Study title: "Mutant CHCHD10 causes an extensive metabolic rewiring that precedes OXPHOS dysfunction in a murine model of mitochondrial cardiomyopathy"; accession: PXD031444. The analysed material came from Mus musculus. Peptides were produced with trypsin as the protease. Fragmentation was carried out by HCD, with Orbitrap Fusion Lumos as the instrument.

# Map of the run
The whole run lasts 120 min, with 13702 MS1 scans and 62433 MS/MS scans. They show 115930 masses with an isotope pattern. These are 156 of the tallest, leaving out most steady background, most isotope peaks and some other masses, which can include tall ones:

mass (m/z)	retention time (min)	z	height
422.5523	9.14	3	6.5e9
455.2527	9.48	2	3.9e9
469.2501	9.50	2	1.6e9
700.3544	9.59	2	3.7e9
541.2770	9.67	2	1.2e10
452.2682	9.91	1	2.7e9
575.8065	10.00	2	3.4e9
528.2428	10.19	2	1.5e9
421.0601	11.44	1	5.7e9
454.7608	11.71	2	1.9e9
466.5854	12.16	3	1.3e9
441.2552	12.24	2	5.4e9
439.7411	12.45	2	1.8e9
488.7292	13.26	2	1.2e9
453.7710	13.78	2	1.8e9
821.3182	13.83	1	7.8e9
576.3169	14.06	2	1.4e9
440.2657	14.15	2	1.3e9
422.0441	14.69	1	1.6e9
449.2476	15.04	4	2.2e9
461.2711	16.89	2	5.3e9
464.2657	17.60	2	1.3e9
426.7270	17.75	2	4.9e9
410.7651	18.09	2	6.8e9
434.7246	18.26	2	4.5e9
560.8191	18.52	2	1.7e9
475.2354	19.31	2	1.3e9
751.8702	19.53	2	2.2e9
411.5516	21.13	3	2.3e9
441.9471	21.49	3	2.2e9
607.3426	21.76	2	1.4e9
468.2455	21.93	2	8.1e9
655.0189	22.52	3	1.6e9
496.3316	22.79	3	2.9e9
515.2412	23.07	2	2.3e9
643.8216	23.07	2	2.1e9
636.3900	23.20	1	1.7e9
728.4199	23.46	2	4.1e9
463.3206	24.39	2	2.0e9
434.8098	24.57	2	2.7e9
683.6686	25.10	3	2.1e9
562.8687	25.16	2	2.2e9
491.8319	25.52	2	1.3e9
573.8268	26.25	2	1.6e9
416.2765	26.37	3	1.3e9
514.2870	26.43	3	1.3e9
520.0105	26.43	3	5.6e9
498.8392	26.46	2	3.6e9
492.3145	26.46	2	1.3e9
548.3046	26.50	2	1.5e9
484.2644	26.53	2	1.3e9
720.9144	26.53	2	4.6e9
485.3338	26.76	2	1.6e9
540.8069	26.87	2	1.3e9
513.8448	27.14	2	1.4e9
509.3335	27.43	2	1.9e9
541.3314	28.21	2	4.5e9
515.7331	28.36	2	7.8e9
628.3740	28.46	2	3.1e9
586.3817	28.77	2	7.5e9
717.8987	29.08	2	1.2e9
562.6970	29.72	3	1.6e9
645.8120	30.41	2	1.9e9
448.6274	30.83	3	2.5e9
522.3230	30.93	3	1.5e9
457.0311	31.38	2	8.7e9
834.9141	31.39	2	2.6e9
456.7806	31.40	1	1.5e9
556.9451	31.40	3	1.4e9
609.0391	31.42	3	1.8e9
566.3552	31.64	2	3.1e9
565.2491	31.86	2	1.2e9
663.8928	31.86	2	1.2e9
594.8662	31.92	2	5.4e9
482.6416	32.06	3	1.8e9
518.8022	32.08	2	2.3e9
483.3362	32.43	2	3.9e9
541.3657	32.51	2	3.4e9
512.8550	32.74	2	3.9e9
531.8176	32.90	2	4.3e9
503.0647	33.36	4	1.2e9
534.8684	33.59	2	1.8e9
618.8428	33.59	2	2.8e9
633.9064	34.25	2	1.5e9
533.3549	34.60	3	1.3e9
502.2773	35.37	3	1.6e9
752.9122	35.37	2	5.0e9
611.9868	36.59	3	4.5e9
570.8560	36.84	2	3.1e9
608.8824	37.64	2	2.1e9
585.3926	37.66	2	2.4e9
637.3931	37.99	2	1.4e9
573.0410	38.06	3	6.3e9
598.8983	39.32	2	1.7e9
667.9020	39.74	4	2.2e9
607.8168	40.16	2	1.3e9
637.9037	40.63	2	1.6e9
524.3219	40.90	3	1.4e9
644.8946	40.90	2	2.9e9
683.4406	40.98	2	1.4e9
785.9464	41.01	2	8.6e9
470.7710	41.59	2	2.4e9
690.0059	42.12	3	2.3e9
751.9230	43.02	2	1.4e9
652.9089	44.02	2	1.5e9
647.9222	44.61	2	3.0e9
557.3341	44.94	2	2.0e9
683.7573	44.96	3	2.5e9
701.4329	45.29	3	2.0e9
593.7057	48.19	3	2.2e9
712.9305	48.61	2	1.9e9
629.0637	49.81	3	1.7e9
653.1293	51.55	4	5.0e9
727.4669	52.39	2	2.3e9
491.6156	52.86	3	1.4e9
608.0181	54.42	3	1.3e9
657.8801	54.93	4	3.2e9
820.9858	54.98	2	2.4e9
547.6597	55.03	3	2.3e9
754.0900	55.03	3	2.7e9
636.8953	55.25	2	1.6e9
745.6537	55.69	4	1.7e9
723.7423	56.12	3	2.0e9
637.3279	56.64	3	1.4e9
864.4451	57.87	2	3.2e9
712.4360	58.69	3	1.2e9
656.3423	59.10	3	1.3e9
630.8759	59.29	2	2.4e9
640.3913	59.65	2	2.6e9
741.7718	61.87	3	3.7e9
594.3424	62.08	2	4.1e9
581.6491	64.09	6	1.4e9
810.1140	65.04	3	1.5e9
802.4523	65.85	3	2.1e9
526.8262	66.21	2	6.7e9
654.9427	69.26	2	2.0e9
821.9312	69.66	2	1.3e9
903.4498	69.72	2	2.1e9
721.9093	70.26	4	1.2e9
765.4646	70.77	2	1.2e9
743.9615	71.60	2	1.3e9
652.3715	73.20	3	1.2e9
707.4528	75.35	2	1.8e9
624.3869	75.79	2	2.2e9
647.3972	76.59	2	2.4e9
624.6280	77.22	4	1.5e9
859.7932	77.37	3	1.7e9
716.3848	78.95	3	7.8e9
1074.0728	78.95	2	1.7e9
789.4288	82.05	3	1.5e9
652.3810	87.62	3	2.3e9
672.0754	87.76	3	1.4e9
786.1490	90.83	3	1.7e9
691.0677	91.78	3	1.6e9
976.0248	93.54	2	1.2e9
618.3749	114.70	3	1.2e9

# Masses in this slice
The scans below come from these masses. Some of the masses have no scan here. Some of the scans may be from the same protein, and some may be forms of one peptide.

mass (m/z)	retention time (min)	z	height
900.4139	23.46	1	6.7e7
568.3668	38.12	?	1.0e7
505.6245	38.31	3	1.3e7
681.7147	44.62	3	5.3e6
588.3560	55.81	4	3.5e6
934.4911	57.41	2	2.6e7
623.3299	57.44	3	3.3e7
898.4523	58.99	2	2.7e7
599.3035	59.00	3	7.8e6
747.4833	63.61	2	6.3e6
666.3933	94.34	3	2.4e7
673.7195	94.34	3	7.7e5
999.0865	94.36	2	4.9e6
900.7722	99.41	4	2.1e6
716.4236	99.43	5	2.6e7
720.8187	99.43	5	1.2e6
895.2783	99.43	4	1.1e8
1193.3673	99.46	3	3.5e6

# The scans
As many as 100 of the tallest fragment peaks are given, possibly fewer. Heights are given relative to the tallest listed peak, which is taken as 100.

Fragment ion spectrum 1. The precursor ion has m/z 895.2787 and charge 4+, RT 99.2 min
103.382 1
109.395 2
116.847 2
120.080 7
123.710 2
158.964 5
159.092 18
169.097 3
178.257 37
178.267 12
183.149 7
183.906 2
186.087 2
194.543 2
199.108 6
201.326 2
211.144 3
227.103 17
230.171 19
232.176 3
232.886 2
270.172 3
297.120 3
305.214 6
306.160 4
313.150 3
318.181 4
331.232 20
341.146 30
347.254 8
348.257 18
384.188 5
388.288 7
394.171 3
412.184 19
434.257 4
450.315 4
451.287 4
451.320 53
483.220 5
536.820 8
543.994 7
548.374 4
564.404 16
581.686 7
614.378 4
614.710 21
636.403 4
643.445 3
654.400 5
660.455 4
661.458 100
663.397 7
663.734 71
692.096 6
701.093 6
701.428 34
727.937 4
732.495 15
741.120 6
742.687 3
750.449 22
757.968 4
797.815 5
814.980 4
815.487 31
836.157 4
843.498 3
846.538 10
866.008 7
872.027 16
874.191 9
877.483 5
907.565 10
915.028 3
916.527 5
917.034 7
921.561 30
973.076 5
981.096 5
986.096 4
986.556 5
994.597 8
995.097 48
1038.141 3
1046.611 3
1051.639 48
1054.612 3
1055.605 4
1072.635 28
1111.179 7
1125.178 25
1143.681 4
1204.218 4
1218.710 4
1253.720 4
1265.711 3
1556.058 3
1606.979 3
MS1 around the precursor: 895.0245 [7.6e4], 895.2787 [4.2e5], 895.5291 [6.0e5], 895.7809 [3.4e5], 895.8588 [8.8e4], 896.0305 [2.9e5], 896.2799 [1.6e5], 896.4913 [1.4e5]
Interpreted peaks: 451.320 [y1+ +K(tmtpro)], 564.404 [y2+ +L], 661.458 [y3+ +P], 331.232 [y3++], 732.495 [y4+ +A], 846.538 [y5+ +N], 1072.635 [y7+ +PE], 536.820 [y7++], 1143.681 [y8+ +A], 434.257 [b1+ +(tmtpro)-E], 757.968 [b5++], 815.487 [b6++ +D], 543.994 [b6+++], 872.027 [b7++ +L], 581.686 [b7+++], 921.561 [b8++ +V], 614.710 [b8+++], 995.097 [b9++ +F], 663.734 [b9+++], 1051.639 [b10++ +I], 701.428 [b10+++], 1125.178 [b11++ +F], 750.449 [b11+++], 1253.720 [b13++ +WA], 836.157 [b13+++], 643.445 [y3-H2O+], 1055.605 [y7-NH3+], 986.096 [b9-H2O++], 169.097 [AP internal], 183.149 [PL-CO internal], 186.087 [NA internal], 199.108 [PE-CO internal], 211.144 [PL internal], 227.103 [PE internal], 341.146 [PEN internal], 412.184 [APEN internal], 120.080 [immonium F], 159.092 [immonium W], 305.214 [tag ion]
Match: (tmtpro)-ESK(tmtpro)K(tmtpro)EDLVFIFWAPENAPLK(tmtpro) (firm)

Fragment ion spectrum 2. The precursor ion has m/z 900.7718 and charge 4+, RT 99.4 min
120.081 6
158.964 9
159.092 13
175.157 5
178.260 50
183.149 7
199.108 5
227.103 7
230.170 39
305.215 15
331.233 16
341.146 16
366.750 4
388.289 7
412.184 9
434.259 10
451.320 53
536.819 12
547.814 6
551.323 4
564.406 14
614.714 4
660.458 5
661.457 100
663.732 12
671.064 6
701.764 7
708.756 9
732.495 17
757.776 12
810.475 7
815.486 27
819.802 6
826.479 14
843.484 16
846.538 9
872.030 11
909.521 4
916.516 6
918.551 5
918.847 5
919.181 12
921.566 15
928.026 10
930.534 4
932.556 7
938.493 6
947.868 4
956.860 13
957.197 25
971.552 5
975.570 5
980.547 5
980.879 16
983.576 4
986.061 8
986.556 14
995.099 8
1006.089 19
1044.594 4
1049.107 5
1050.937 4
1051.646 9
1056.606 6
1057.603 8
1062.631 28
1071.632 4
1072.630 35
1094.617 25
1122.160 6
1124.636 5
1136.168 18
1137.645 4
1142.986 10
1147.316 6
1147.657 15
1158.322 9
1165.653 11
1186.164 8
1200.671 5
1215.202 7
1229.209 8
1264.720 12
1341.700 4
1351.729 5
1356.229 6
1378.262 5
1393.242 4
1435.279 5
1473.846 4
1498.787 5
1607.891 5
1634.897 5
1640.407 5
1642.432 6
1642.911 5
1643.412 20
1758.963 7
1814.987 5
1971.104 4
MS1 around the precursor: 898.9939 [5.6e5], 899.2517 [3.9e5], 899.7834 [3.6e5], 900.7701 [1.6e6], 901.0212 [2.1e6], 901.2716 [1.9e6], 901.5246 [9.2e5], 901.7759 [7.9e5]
Interpreted peaks: no assignments
Match: no confident match

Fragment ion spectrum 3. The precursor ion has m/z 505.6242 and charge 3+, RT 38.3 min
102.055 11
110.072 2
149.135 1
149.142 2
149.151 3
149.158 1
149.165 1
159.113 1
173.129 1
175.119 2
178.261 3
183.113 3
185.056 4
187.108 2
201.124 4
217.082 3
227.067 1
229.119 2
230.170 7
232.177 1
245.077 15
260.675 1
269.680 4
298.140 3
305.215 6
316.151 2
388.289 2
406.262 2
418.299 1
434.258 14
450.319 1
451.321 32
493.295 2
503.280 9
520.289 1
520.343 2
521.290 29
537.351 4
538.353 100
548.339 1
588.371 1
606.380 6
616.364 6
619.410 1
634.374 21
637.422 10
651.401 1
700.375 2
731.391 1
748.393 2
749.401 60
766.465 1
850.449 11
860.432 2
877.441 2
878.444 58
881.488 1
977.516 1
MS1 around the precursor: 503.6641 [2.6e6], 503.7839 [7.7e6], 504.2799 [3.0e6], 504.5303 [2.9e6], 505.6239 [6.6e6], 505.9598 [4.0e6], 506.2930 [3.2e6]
Interpreted peaks: 451.321 [y1+ +K(tmtpro)], 538.353 [y2+ +S], 269.680 [y2++], 637.422 [y3+ +V], 766.465 [y4+ +E], 881.488 [y5+ +D], 434.258 [b1+ +(tmtpro)-E], 521.290 [b2+ +S], 634.374 [b3+ +L], 749.401 [b4+ +D], 878.444 [b5+ +E], 977.516 [b6+ +V], 520.343 [y2-H2O+], 260.675 [y2-H2O++], 619.410 [y3-H2O+], 503.280 [b2-H2O+], 616.364 [b3-H2O+], 731.391 [b4-H2O+], 860.432 [b5-H2O+], 406.262 [a1+], 493.295 [a2+], 606.380 [a3+], 850.449 [a5+], 159.113 [VS-CO internal], 173.129 [SL-CO internal], 183.113 [SL-H2O internal], 187.108 [VS internal], 201.124 [SL internal], 217.082 [DE-CO internal], 227.067 [DE-H2O internal], 229.119 [LD internal], 245.077 [DE internal], 298.140 [SLD-H2O internal], 316.151 [SLD internal], 102.055 [immonium E], 305.215 [tag ion]
Match: (tmtpro)-ESLDEVSK(tmtpro) (firm)

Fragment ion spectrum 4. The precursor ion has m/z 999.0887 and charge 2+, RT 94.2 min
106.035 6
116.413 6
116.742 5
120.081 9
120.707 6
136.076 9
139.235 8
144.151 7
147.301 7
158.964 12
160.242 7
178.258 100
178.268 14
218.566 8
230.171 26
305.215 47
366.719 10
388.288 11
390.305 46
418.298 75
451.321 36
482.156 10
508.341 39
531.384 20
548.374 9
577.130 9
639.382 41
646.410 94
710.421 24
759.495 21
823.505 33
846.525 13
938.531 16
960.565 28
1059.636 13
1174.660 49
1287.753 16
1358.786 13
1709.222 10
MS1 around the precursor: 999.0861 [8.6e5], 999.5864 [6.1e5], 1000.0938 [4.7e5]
Interpreted peaks: 451.321 [y1+ +K(tmtpro)], 508.341 [y2+ +G], 639.382 [y3+ +M], 710.421 [y4+ +A], 823.505 [y5+ +L], 938.531 [y6+ +D], 418.298 [b1+ +(tmtpro)-I], 531.384 [b2+ +L], 646.410 [b3+ +D], 759.495 [b4+ +I], 846.525 [b5+ +S], 960.565 [b6+ +N], 1059.636 [b7+ +V], 1174.660 [b8+ +D], 1287.753 [b9+ +L], 1358.786 [b10+ +A], 390.305 [a1+], 305.215 [tag ion]
Match: (tmtpro)-ILDISNVDLAMGK(tmtpro) (firm)

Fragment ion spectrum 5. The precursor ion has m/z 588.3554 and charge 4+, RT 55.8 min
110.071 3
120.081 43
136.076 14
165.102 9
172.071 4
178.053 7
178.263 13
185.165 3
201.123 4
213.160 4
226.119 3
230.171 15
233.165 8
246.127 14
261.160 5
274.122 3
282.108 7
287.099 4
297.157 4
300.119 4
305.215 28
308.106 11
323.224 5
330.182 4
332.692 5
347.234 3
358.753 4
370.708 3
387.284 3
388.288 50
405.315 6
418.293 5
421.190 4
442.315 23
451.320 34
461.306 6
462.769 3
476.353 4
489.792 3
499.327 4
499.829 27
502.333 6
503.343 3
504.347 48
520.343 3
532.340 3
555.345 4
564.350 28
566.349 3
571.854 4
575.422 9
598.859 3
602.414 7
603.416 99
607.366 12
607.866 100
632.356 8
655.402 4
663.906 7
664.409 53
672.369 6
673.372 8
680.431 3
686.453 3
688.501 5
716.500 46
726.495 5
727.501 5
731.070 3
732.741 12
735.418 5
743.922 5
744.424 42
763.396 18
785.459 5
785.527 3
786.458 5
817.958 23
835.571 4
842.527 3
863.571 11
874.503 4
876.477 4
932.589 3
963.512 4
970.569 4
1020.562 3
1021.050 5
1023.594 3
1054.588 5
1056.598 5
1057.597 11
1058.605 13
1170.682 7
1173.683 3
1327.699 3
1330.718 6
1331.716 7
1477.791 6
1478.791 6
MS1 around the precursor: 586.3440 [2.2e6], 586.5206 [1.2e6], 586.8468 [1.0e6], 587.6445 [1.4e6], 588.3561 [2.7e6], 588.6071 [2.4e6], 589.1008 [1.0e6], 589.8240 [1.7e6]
Interpreted peaks: 451.320 [y1+ +K(tmtpro)], 442.315 [y2++ +K(tmtpro)], 499.829 [y3++ +D], 564.350 [y4++ +E], 607.866 [y5++ +S], 664.409 [y6++ +L], 744.424 [y7++ +C(cam)], 817.958 [y8++ +F], 874.503 [y9++ +L], 504.347 [b2+ +K(tmtpro)A], 603.416 [b3+ +V], 716.500 [b4+ +L], 358.753 [b4++], 863.571 [b5+ +F], 1023.594 [b6+ +C(cam)], 555.345 [y4-H2O++], 598.859 [y5-H2O++], 655.402 [y6-H2O++], 735.418 [y7-H2O++], 405.315 [a1+], 476.353 [a2+], 575.422 [a3+], 688.501 [a4+], 835.571 [a5+], 185.165 [VL-CO internal], 201.123 [LS internal], 213.160 [VL internal], 233.165 [LF-CO internal], 246.127 [C(cam)L-CO internal], 261.160 [LF internal], 274.122 [C(cam)L internal], 308.106 [FC(cam) internal], 421.190 [LFC(cam) internal], 120.081 [immonium F], 305.215 [tag ion]
Match: K(tmtpro)AVLFC(cam)LSEDK(tmtpro)K(tmtpro) (firm)

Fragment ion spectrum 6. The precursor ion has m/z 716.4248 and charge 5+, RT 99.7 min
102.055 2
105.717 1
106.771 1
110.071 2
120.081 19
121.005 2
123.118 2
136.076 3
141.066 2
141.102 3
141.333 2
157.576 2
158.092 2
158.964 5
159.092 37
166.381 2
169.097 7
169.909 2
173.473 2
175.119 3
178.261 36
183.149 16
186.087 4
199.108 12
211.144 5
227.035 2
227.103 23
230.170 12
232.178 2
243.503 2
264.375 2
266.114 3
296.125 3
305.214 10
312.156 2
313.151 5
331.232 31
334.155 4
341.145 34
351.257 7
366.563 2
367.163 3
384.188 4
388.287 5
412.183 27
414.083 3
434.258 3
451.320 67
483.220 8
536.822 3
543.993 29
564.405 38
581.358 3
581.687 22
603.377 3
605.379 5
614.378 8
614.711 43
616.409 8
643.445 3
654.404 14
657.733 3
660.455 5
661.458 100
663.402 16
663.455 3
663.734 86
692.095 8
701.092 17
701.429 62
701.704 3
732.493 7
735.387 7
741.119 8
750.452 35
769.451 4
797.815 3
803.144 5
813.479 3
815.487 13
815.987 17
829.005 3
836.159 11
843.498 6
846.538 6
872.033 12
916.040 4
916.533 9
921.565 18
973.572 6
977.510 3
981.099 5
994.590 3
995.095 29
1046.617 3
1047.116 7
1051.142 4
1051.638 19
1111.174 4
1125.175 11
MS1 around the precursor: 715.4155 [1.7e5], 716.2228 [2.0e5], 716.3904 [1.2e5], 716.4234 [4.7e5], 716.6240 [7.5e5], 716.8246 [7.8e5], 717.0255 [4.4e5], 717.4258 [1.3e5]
Same neutral mass as scan 1, at another charge. The peaks in common include scan 1's b13+++, y1+, y2+, y3+, y3++, y4+, y5+ and y7++.
Interpreted peaks: 451.320 [y1+ +K(tmtpro)], 564.405 [y2+ +L], 661.458 [y3+ +P], 331.232 [y3++], 732.493 [y4+ +A], 846.538 [y5+ +N], 536.822 [y7++ +PE], 434.258 [b1+ +(tmtpro)-E], 815.487 [b6++], 543.993 [b6+++], 872.033 [b7++ +L], 581.687 [b7+++], 921.565 [b8++ +V], 614.711 [b8+++], 995.095 [b9++ +F], 663.734 [b9+++], 1051.638 [b10++ +I], 701.429 [b10+++], 1125.175 [b11++ +F], 750.452 [b11+++], 836.159 [b13+++ +WA], 643.445 [y3-H2O+], 141.102 [AP-CO internal], 158.092 [NA-CO internal], 169.097 [AP internal], 183.149 [PL-CO internal], 186.087 [NA internal], 199.108 [PE-CO internal], 211.144 [PL internal], 227.103 [PE internal], 334.155 [FW internal], 341.145 [PEN internal], 412.183 [APEN internal], 102.055 [immonium E], 120.081 [immonium F], 159.092 [immonium W], 305.214 [tag ion], 815.987 [b6++ iso1]
Match: (tmtpro)-ESK(tmtpro)K(tmtpro)EDLVFIFWAPENAPLK(tmtpro) (firm)

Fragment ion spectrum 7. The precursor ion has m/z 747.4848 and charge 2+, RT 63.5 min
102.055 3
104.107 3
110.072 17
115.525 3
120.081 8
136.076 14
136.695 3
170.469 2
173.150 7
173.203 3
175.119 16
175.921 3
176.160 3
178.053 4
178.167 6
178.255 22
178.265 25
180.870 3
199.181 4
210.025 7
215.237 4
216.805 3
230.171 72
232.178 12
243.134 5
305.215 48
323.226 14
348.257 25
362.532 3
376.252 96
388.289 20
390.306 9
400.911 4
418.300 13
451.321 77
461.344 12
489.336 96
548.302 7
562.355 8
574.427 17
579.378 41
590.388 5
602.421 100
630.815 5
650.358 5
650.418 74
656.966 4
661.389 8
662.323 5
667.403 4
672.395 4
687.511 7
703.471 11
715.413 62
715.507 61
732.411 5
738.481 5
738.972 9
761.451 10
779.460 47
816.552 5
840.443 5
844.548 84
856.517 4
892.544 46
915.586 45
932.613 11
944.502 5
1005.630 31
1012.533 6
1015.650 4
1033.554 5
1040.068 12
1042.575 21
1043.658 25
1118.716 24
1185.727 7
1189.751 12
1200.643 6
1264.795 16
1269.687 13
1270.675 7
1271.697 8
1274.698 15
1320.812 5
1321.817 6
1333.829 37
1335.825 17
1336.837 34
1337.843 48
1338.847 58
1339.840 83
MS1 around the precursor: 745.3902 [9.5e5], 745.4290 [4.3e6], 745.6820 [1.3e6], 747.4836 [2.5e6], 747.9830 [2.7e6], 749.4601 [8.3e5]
Interpreted peaks: 451.321 [y1+ +K(tmtpro)], 579.378 [y2+ +Q], 650.418 [y3+ +A], 779.460 [y4+ +E], 892.544 [y5+ +L], 1005.630 [y6+ +L], 1118.716 [y7+ +L], 376.252 [b1+ +(tmtpro)-A], 489.336 [b2+ +L], 602.421 [b3+ +L], 715.507 [b4+ +L], 844.548 [b5+ +E], 915.586 [b6+ +A], 562.355 [y2-NH3+], 761.451 [y4-H2O+], 348.257 [a1+], 461.344 [a2+], 574.427 [a3+], 687.511 [a4+], 816.552 [a5+], 738.481 [precursor-H2O++], 738.972 [precursor-NH3++], 243.134 [LE internal], 102.055 [immonium E], 305.215 [tag ion]
Match: (tmtpro)-ALLLEAQK(tmtpro) (firm)

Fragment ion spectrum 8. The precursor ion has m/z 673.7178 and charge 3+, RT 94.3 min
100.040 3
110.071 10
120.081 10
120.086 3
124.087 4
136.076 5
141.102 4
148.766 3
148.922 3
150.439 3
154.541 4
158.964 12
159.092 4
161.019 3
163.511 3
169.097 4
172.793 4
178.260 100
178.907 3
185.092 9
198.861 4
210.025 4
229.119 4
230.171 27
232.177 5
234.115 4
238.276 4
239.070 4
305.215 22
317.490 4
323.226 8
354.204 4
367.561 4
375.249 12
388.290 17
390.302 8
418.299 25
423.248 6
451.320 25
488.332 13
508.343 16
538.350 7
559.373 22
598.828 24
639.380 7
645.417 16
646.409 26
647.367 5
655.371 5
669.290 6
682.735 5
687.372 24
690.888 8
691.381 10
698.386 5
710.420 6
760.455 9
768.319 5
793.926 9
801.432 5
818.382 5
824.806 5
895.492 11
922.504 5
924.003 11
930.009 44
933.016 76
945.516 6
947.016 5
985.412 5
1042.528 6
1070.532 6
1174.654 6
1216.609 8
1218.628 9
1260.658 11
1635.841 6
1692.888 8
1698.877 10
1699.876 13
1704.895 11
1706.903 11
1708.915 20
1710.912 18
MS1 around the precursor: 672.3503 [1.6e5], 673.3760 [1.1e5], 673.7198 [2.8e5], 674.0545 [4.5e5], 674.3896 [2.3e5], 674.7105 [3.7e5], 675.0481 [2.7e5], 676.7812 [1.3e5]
Interpreted peaks: no assignments
Match: no peptide assigned

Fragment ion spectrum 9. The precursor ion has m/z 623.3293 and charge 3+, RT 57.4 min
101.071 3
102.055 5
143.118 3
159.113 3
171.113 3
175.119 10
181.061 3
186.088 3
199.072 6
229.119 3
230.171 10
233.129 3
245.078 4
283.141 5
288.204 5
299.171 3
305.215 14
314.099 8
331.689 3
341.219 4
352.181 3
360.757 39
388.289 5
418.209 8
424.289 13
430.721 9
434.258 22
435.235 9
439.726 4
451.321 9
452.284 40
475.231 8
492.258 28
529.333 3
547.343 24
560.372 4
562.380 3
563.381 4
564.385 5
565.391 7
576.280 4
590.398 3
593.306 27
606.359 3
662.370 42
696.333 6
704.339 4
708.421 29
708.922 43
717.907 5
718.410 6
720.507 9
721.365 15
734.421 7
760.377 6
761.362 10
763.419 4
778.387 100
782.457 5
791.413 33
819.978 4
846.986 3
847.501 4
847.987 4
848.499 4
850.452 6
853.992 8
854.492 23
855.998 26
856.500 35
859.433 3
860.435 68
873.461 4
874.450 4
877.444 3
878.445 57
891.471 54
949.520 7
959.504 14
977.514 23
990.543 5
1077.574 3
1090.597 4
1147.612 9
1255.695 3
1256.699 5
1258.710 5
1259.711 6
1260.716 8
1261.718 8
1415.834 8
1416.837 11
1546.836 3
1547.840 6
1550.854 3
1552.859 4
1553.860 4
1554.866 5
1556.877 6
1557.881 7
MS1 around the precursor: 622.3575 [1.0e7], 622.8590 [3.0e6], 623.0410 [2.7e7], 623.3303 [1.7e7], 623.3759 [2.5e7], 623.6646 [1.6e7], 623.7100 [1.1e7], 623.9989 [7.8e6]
Interpreted peaks: 175.119 [y1+ +R], 435.235 [y3+ +PY], 492.258 [y4+ +G], 593.306 [y5+ +T], 721.365 [y6+ +Q], 778.387 [y7+ +G], 891.471 [y8+ +L], 990.543 [y9+ +V], 1077.574 [y10+ +S], 434.258 [b1+ +(tmtpro)-E], 547.343 [b2+ +L], 662.370 [b3+ +D], 791.413 [b4+ +E], 878.445 [b5+ +S], 977.514 [b6+ +V], 1090.597 [b7+ +L], 1147.612 [b8+ +G], 418.209 [y3-NH3+], 475.231 [y4-NH3+], 576.280 [y5-NH3+], 704.339 [y6-NH3+], 352.181 [y6-H2O++], 760.377 [y7-H2O+], 761.362 [y7-NH3+], 873.461 [y8-H2O+], 874.450 [y8-NH3+], 529.333 [b2-H2O+], 860.435 [b5-H2O+], 959.504 [b6-H2O+], 763.419 [a4+], 850.452 [a5+], 949.520 [a6+], 143.118 [LG-CO internal], 171.113 [LG internal], 186.088 [GQ internal], 229.119 [LD internal], 245.078 [DE internal], 299.171 [LGQ internal], 101.071 [immonium Q], 102.055 [immonium E], 305.215 [tag ion]
Match: (tmtpro)-ELDESVLGQTGPYR (firm)
Likely also present: (tmtpro)-FPGQLNADLRK(tmtpro) (3+), giving 451.321 [y1+], 606.359 [b3+], 720.507 [y3+], 734.421 [b4+], 847.501 [b5+], 1415.834 [y10+]

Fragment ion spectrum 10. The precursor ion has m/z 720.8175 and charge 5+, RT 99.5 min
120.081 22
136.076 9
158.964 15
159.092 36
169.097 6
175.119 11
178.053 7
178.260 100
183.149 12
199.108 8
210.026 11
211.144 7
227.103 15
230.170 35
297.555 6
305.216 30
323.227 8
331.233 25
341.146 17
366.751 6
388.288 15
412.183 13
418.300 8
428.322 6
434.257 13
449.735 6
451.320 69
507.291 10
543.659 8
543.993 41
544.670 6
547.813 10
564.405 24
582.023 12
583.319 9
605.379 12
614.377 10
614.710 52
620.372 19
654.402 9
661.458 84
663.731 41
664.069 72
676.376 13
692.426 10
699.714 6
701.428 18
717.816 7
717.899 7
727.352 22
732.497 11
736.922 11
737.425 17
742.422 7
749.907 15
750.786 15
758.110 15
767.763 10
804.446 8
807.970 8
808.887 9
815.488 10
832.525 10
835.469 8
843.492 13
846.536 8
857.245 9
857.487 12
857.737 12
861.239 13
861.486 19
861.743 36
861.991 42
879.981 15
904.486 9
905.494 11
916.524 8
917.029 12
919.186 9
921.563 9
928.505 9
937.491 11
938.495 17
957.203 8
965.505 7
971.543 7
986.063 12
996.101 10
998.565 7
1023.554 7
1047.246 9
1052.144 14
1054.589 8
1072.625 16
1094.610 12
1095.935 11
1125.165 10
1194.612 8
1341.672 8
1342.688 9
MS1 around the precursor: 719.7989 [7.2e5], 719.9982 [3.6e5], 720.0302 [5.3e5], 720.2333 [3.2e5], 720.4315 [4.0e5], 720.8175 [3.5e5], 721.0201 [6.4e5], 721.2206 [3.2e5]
Relative to scan 6, this peptide measures about 21.96 Da heavier. The peaks in common include scan 6's b10+++, b11++, y1+, y2+, y3+, y3++, y4+ and y5+. Moved by the same mass, divided by the ion's charge: scan 6's y7++ to 547.813.
Interpreted peaks: 451.320 [y1+ +K(tmtpro)], 564.405 [y2+ +L], 661.458 [y3+ +P], 331.233 [y3++], 732.497 [y4+ +A], 366.751 [y4++], 846.536 [y5+ +N], 1094.610 [y7+ +PE(na)], 547.813 [y7++], 676.376 [y9++ +WA], 749.907 [y10++ +F], 879.981 [y12++ +FI], 986.063 [y14++ +LV], 434.257 [b1+ +(tmtpro)-E], 815.488 [b6++], 543.993 [b6+++], 921.563 [b8++ +LV], 614.710 [b8+++], 663.731 [b9+++ +F], 701.428 [b10+++ +I], 1125.165 [b11++ +F], 120.081 [immonium F], 159.092 [immonium W], 305.216 [tag ion], 664.069 [b9+++ iso1]
Match: (tmtpro)-ESK(tmtpro)K(tmtpro)EDLVFIFWAPENAPLK(tmtpro) with a sodium ion in place of a proton (+21.982 Da) (unlocalised) (good)

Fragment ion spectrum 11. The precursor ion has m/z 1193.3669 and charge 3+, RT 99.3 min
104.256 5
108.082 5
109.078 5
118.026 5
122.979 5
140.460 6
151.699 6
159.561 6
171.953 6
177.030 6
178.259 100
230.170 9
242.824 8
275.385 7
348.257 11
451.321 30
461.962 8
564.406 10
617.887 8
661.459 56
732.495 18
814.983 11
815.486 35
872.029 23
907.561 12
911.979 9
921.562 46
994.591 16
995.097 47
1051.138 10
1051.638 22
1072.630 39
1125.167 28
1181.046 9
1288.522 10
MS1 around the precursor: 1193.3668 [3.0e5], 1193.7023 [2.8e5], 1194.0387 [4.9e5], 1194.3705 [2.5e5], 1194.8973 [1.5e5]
The same neutral mass as scan 1, at another charge and at about the same time. Recurring here: that scan's b9++, b10++, b11++, y1+, y2+, y3+, y4+ and y7+.
Interpreted peaks: 451.321 [y1+ +K(tmtpro)], 564.406 [y2+ +L], 661.459 [y3+ +P], 732.495 [y4+ +A], 1072.630 [y7+ +PEN], 815.486 [b6++], 872.029 [b7++ +L], 921.562 [b8++ +V], 995.097 [b9++ +F], 1051.638 [b10++ +I], 1125.167 [b11++ +F]
Match: (tmtpro)-ESK(tmtpro)K(tmtpro)EDLVFIFWAPENAPLK(tmtpro) (firm)

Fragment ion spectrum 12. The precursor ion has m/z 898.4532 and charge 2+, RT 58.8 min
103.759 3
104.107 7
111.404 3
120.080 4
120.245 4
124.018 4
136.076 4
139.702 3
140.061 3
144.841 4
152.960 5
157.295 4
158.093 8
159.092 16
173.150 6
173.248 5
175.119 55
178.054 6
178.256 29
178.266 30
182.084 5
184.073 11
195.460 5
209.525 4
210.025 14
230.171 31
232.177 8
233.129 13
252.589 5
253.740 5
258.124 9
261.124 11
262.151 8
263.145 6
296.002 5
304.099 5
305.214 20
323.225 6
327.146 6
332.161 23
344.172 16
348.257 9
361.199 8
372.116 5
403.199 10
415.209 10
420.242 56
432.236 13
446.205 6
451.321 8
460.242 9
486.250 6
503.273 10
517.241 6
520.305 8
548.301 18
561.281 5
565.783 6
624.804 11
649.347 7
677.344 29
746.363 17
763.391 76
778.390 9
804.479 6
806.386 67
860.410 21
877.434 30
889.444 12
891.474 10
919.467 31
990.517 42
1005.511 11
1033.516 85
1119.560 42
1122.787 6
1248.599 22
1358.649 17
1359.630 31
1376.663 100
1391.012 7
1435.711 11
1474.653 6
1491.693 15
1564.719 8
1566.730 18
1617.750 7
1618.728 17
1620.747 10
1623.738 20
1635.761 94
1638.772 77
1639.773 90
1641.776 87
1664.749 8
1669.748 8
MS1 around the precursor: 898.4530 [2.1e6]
Interpreted peaks: 175.119 [y1+ +R], 361.199 [y2+ +W], 432.236 [y3+ +A], 503.273 [y4+ +A], 763.391 [y6+ +PY], 877.434 [y7+ +N], 990.517 [y8+ +L], 1119.560 [y9+ +E], 1248.599 [y10+ +E], 624.804 [y10++], 1376.663 [y11+ +Q], 420.242 [b1+ +(tmtpro)-D], 548.301 [b2+ +Q], 677.344 [b3+ +E], 806.386 [b4+ +E], 919.467 [b5+ +L], 1033.516 [b6+ +N], 1435.711 [b10+], 158.093 [y1-NH3+], 344.172 [y2-NH3+], 415.209 [y3-NH3+], 486.250 [y4-NH3+], 746.363 [y6-NH3+], 860.410 [y7-NH3+], 1358.649 [y11-H2O+], 1359.630 [y11-NH3+], 520.305 [a2+], 649.347 [a3+], 778.390 [a4+], 891.474 [a5+], 889.444 [precursor-H2O++], 233.129 [PY-CO internal], 258.124 [AW internal], 261.124 [PY internal], 332.161 [PYA internal], 403.199 [PYAA internal], 446.205 [NPYA internal], 136.076 [immonium Y], 159.092 [immonium W], 305.214 [tag ion]
Match: (tmtpro)-DQEELNPYAAWR (firm)

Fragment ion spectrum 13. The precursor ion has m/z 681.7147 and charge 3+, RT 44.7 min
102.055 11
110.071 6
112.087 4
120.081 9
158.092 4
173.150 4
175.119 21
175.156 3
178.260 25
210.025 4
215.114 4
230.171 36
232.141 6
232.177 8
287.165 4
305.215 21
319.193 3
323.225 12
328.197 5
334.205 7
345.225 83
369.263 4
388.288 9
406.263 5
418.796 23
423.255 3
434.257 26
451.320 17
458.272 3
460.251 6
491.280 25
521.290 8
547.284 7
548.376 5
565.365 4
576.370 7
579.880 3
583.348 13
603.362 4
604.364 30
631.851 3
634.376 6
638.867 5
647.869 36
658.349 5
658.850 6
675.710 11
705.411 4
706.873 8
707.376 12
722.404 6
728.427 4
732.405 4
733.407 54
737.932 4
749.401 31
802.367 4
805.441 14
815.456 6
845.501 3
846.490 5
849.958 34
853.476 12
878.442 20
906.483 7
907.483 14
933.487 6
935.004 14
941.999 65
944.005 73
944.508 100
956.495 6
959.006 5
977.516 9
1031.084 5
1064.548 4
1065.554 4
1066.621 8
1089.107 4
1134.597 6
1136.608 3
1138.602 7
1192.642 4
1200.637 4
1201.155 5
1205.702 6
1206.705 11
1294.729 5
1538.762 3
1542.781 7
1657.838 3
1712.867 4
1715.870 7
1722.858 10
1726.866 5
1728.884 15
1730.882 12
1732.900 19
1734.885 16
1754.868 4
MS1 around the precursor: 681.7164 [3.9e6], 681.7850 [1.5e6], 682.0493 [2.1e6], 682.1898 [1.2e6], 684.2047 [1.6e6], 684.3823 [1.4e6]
Relative to scan 3, the neutral mass is about 528.27 Da heavier. Shared peaks include that scan's b1+, b2+, b3+, b4+, b5+ and b6+. Shifted by that mass: that scan's y2+ to 1066.621 (y7+ here), y4+ to 1294.729 (y9+ here).
Interpreted peaks: 175.119 [y1+ +R], 232.141 [y2+ +G], 345.225 [y3+ +L], 460.251 [y4+ +D], 547.284 [y5+ +S], 1066.621 [y7+ +SK(tmtpro)], 583.348 [y8++ +V], 1294.729 [y9+ +E], 647.869 [y9++], 805.441 [y12++ +SLD], 434.257 [b1+ +(tmtpro)-E], 521.290 [b2+ +S], 634.376 [b3+ +L], 749.401 [b4+ +D], 878.442 [b5+ +E], 977.516 [b6+ +V], 1064.548 [b7+ +S], 849.958 [b10++ +K(tmtpro)SD], 935.004 [b12++ +LG], 158.092 [y1-NH3+], 215.114 [y2-NH3+], 328.197 [y3-NH3+], 638.867 [y9-H2O++], 406.263 [a1+], 675.710 [precursor-H2O+++], 722.404 [SK(tmtpro)SD internal], 102.055 [immonium E], 112.087 [immonium R-NH3], 305.215 [tag ion], 1065.554 [b7+ iso1]
Match: (tmtpro)-ESLDEVSK(tmtpro)SDLGR (firm)

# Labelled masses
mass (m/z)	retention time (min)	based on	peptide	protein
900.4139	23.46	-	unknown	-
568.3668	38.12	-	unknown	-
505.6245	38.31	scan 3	(tmtpro)-ESLDEVSK(tmtpro)	Timm44
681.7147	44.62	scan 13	(tmtpro)-ESLDEVSK(tmtpro)SDLGR	Timm44
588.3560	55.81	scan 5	K(tmtpro)AVLFC(cam)LSEDK(tmtpro)K(tmtpro)	Cfl1
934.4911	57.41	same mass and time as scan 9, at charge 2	(tmtpro)-ELDESVLGQTGPYR	Timm44
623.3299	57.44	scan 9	(tmtpro)-ELDESVLGQTGPYR	Timm44
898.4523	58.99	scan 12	(tmtpro)-DQEELNPYAAWR	Timm44
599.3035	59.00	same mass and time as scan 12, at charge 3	(tmtpro)-DQEELNPYAAWR	Timm44
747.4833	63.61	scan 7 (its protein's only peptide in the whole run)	(tmtpro)-ALLLEAQK(tmtpro)	Ccdc51 (or a close relative) (rests on one peptide)
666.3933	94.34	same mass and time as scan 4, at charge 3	(tmtpro)-ILDISNVDLAMGK(tmtpro)	Timm44
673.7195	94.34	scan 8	unknown	-
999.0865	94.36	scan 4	(tmtpro)-ILDISNVDLAMGK(tmtpro)	Timm44
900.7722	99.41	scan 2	unknown	-
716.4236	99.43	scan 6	(tmtpro)-ESK(tmtpro)K(tmtpro)EDLVFIFWAPENAPLK(tmtpro)	Cfl1
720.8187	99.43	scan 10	(tmtpro)-ESK(tmtpro)K(tmtpro)EDLVFIFWAPENAPLK(tmtpro), carrying a sodium ion in place of a proton (+21.982 Da) at an undetermined site	Cfl1
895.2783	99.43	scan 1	(tmtpro)-ESK(tmtpro)K(tmtpro)EDLVFIFWAPENAPLK(tmtpro)	Cfl1
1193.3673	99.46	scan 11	(tmtpro)-ESK(tmtpro)K(tmtpro)EDLVFIFWAPENAPLK(tmtpro)	Cfl1

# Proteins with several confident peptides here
- Scans 1, 5, 6, 10 and 11: 2 peptides of Cofilin-1 (Cfl1, P18760). These scans cover residues 34-45 and 93-112 of its 166 residues.
- Scans 3, 4, 9, 12 and 13: 5 peptides of Mitochondrial import inner membrane translocase subunit TIM44 (Timm44, O35857). These scans cover residues 131-143, 189-202, 369-381 and 428-439 of its 452 residues.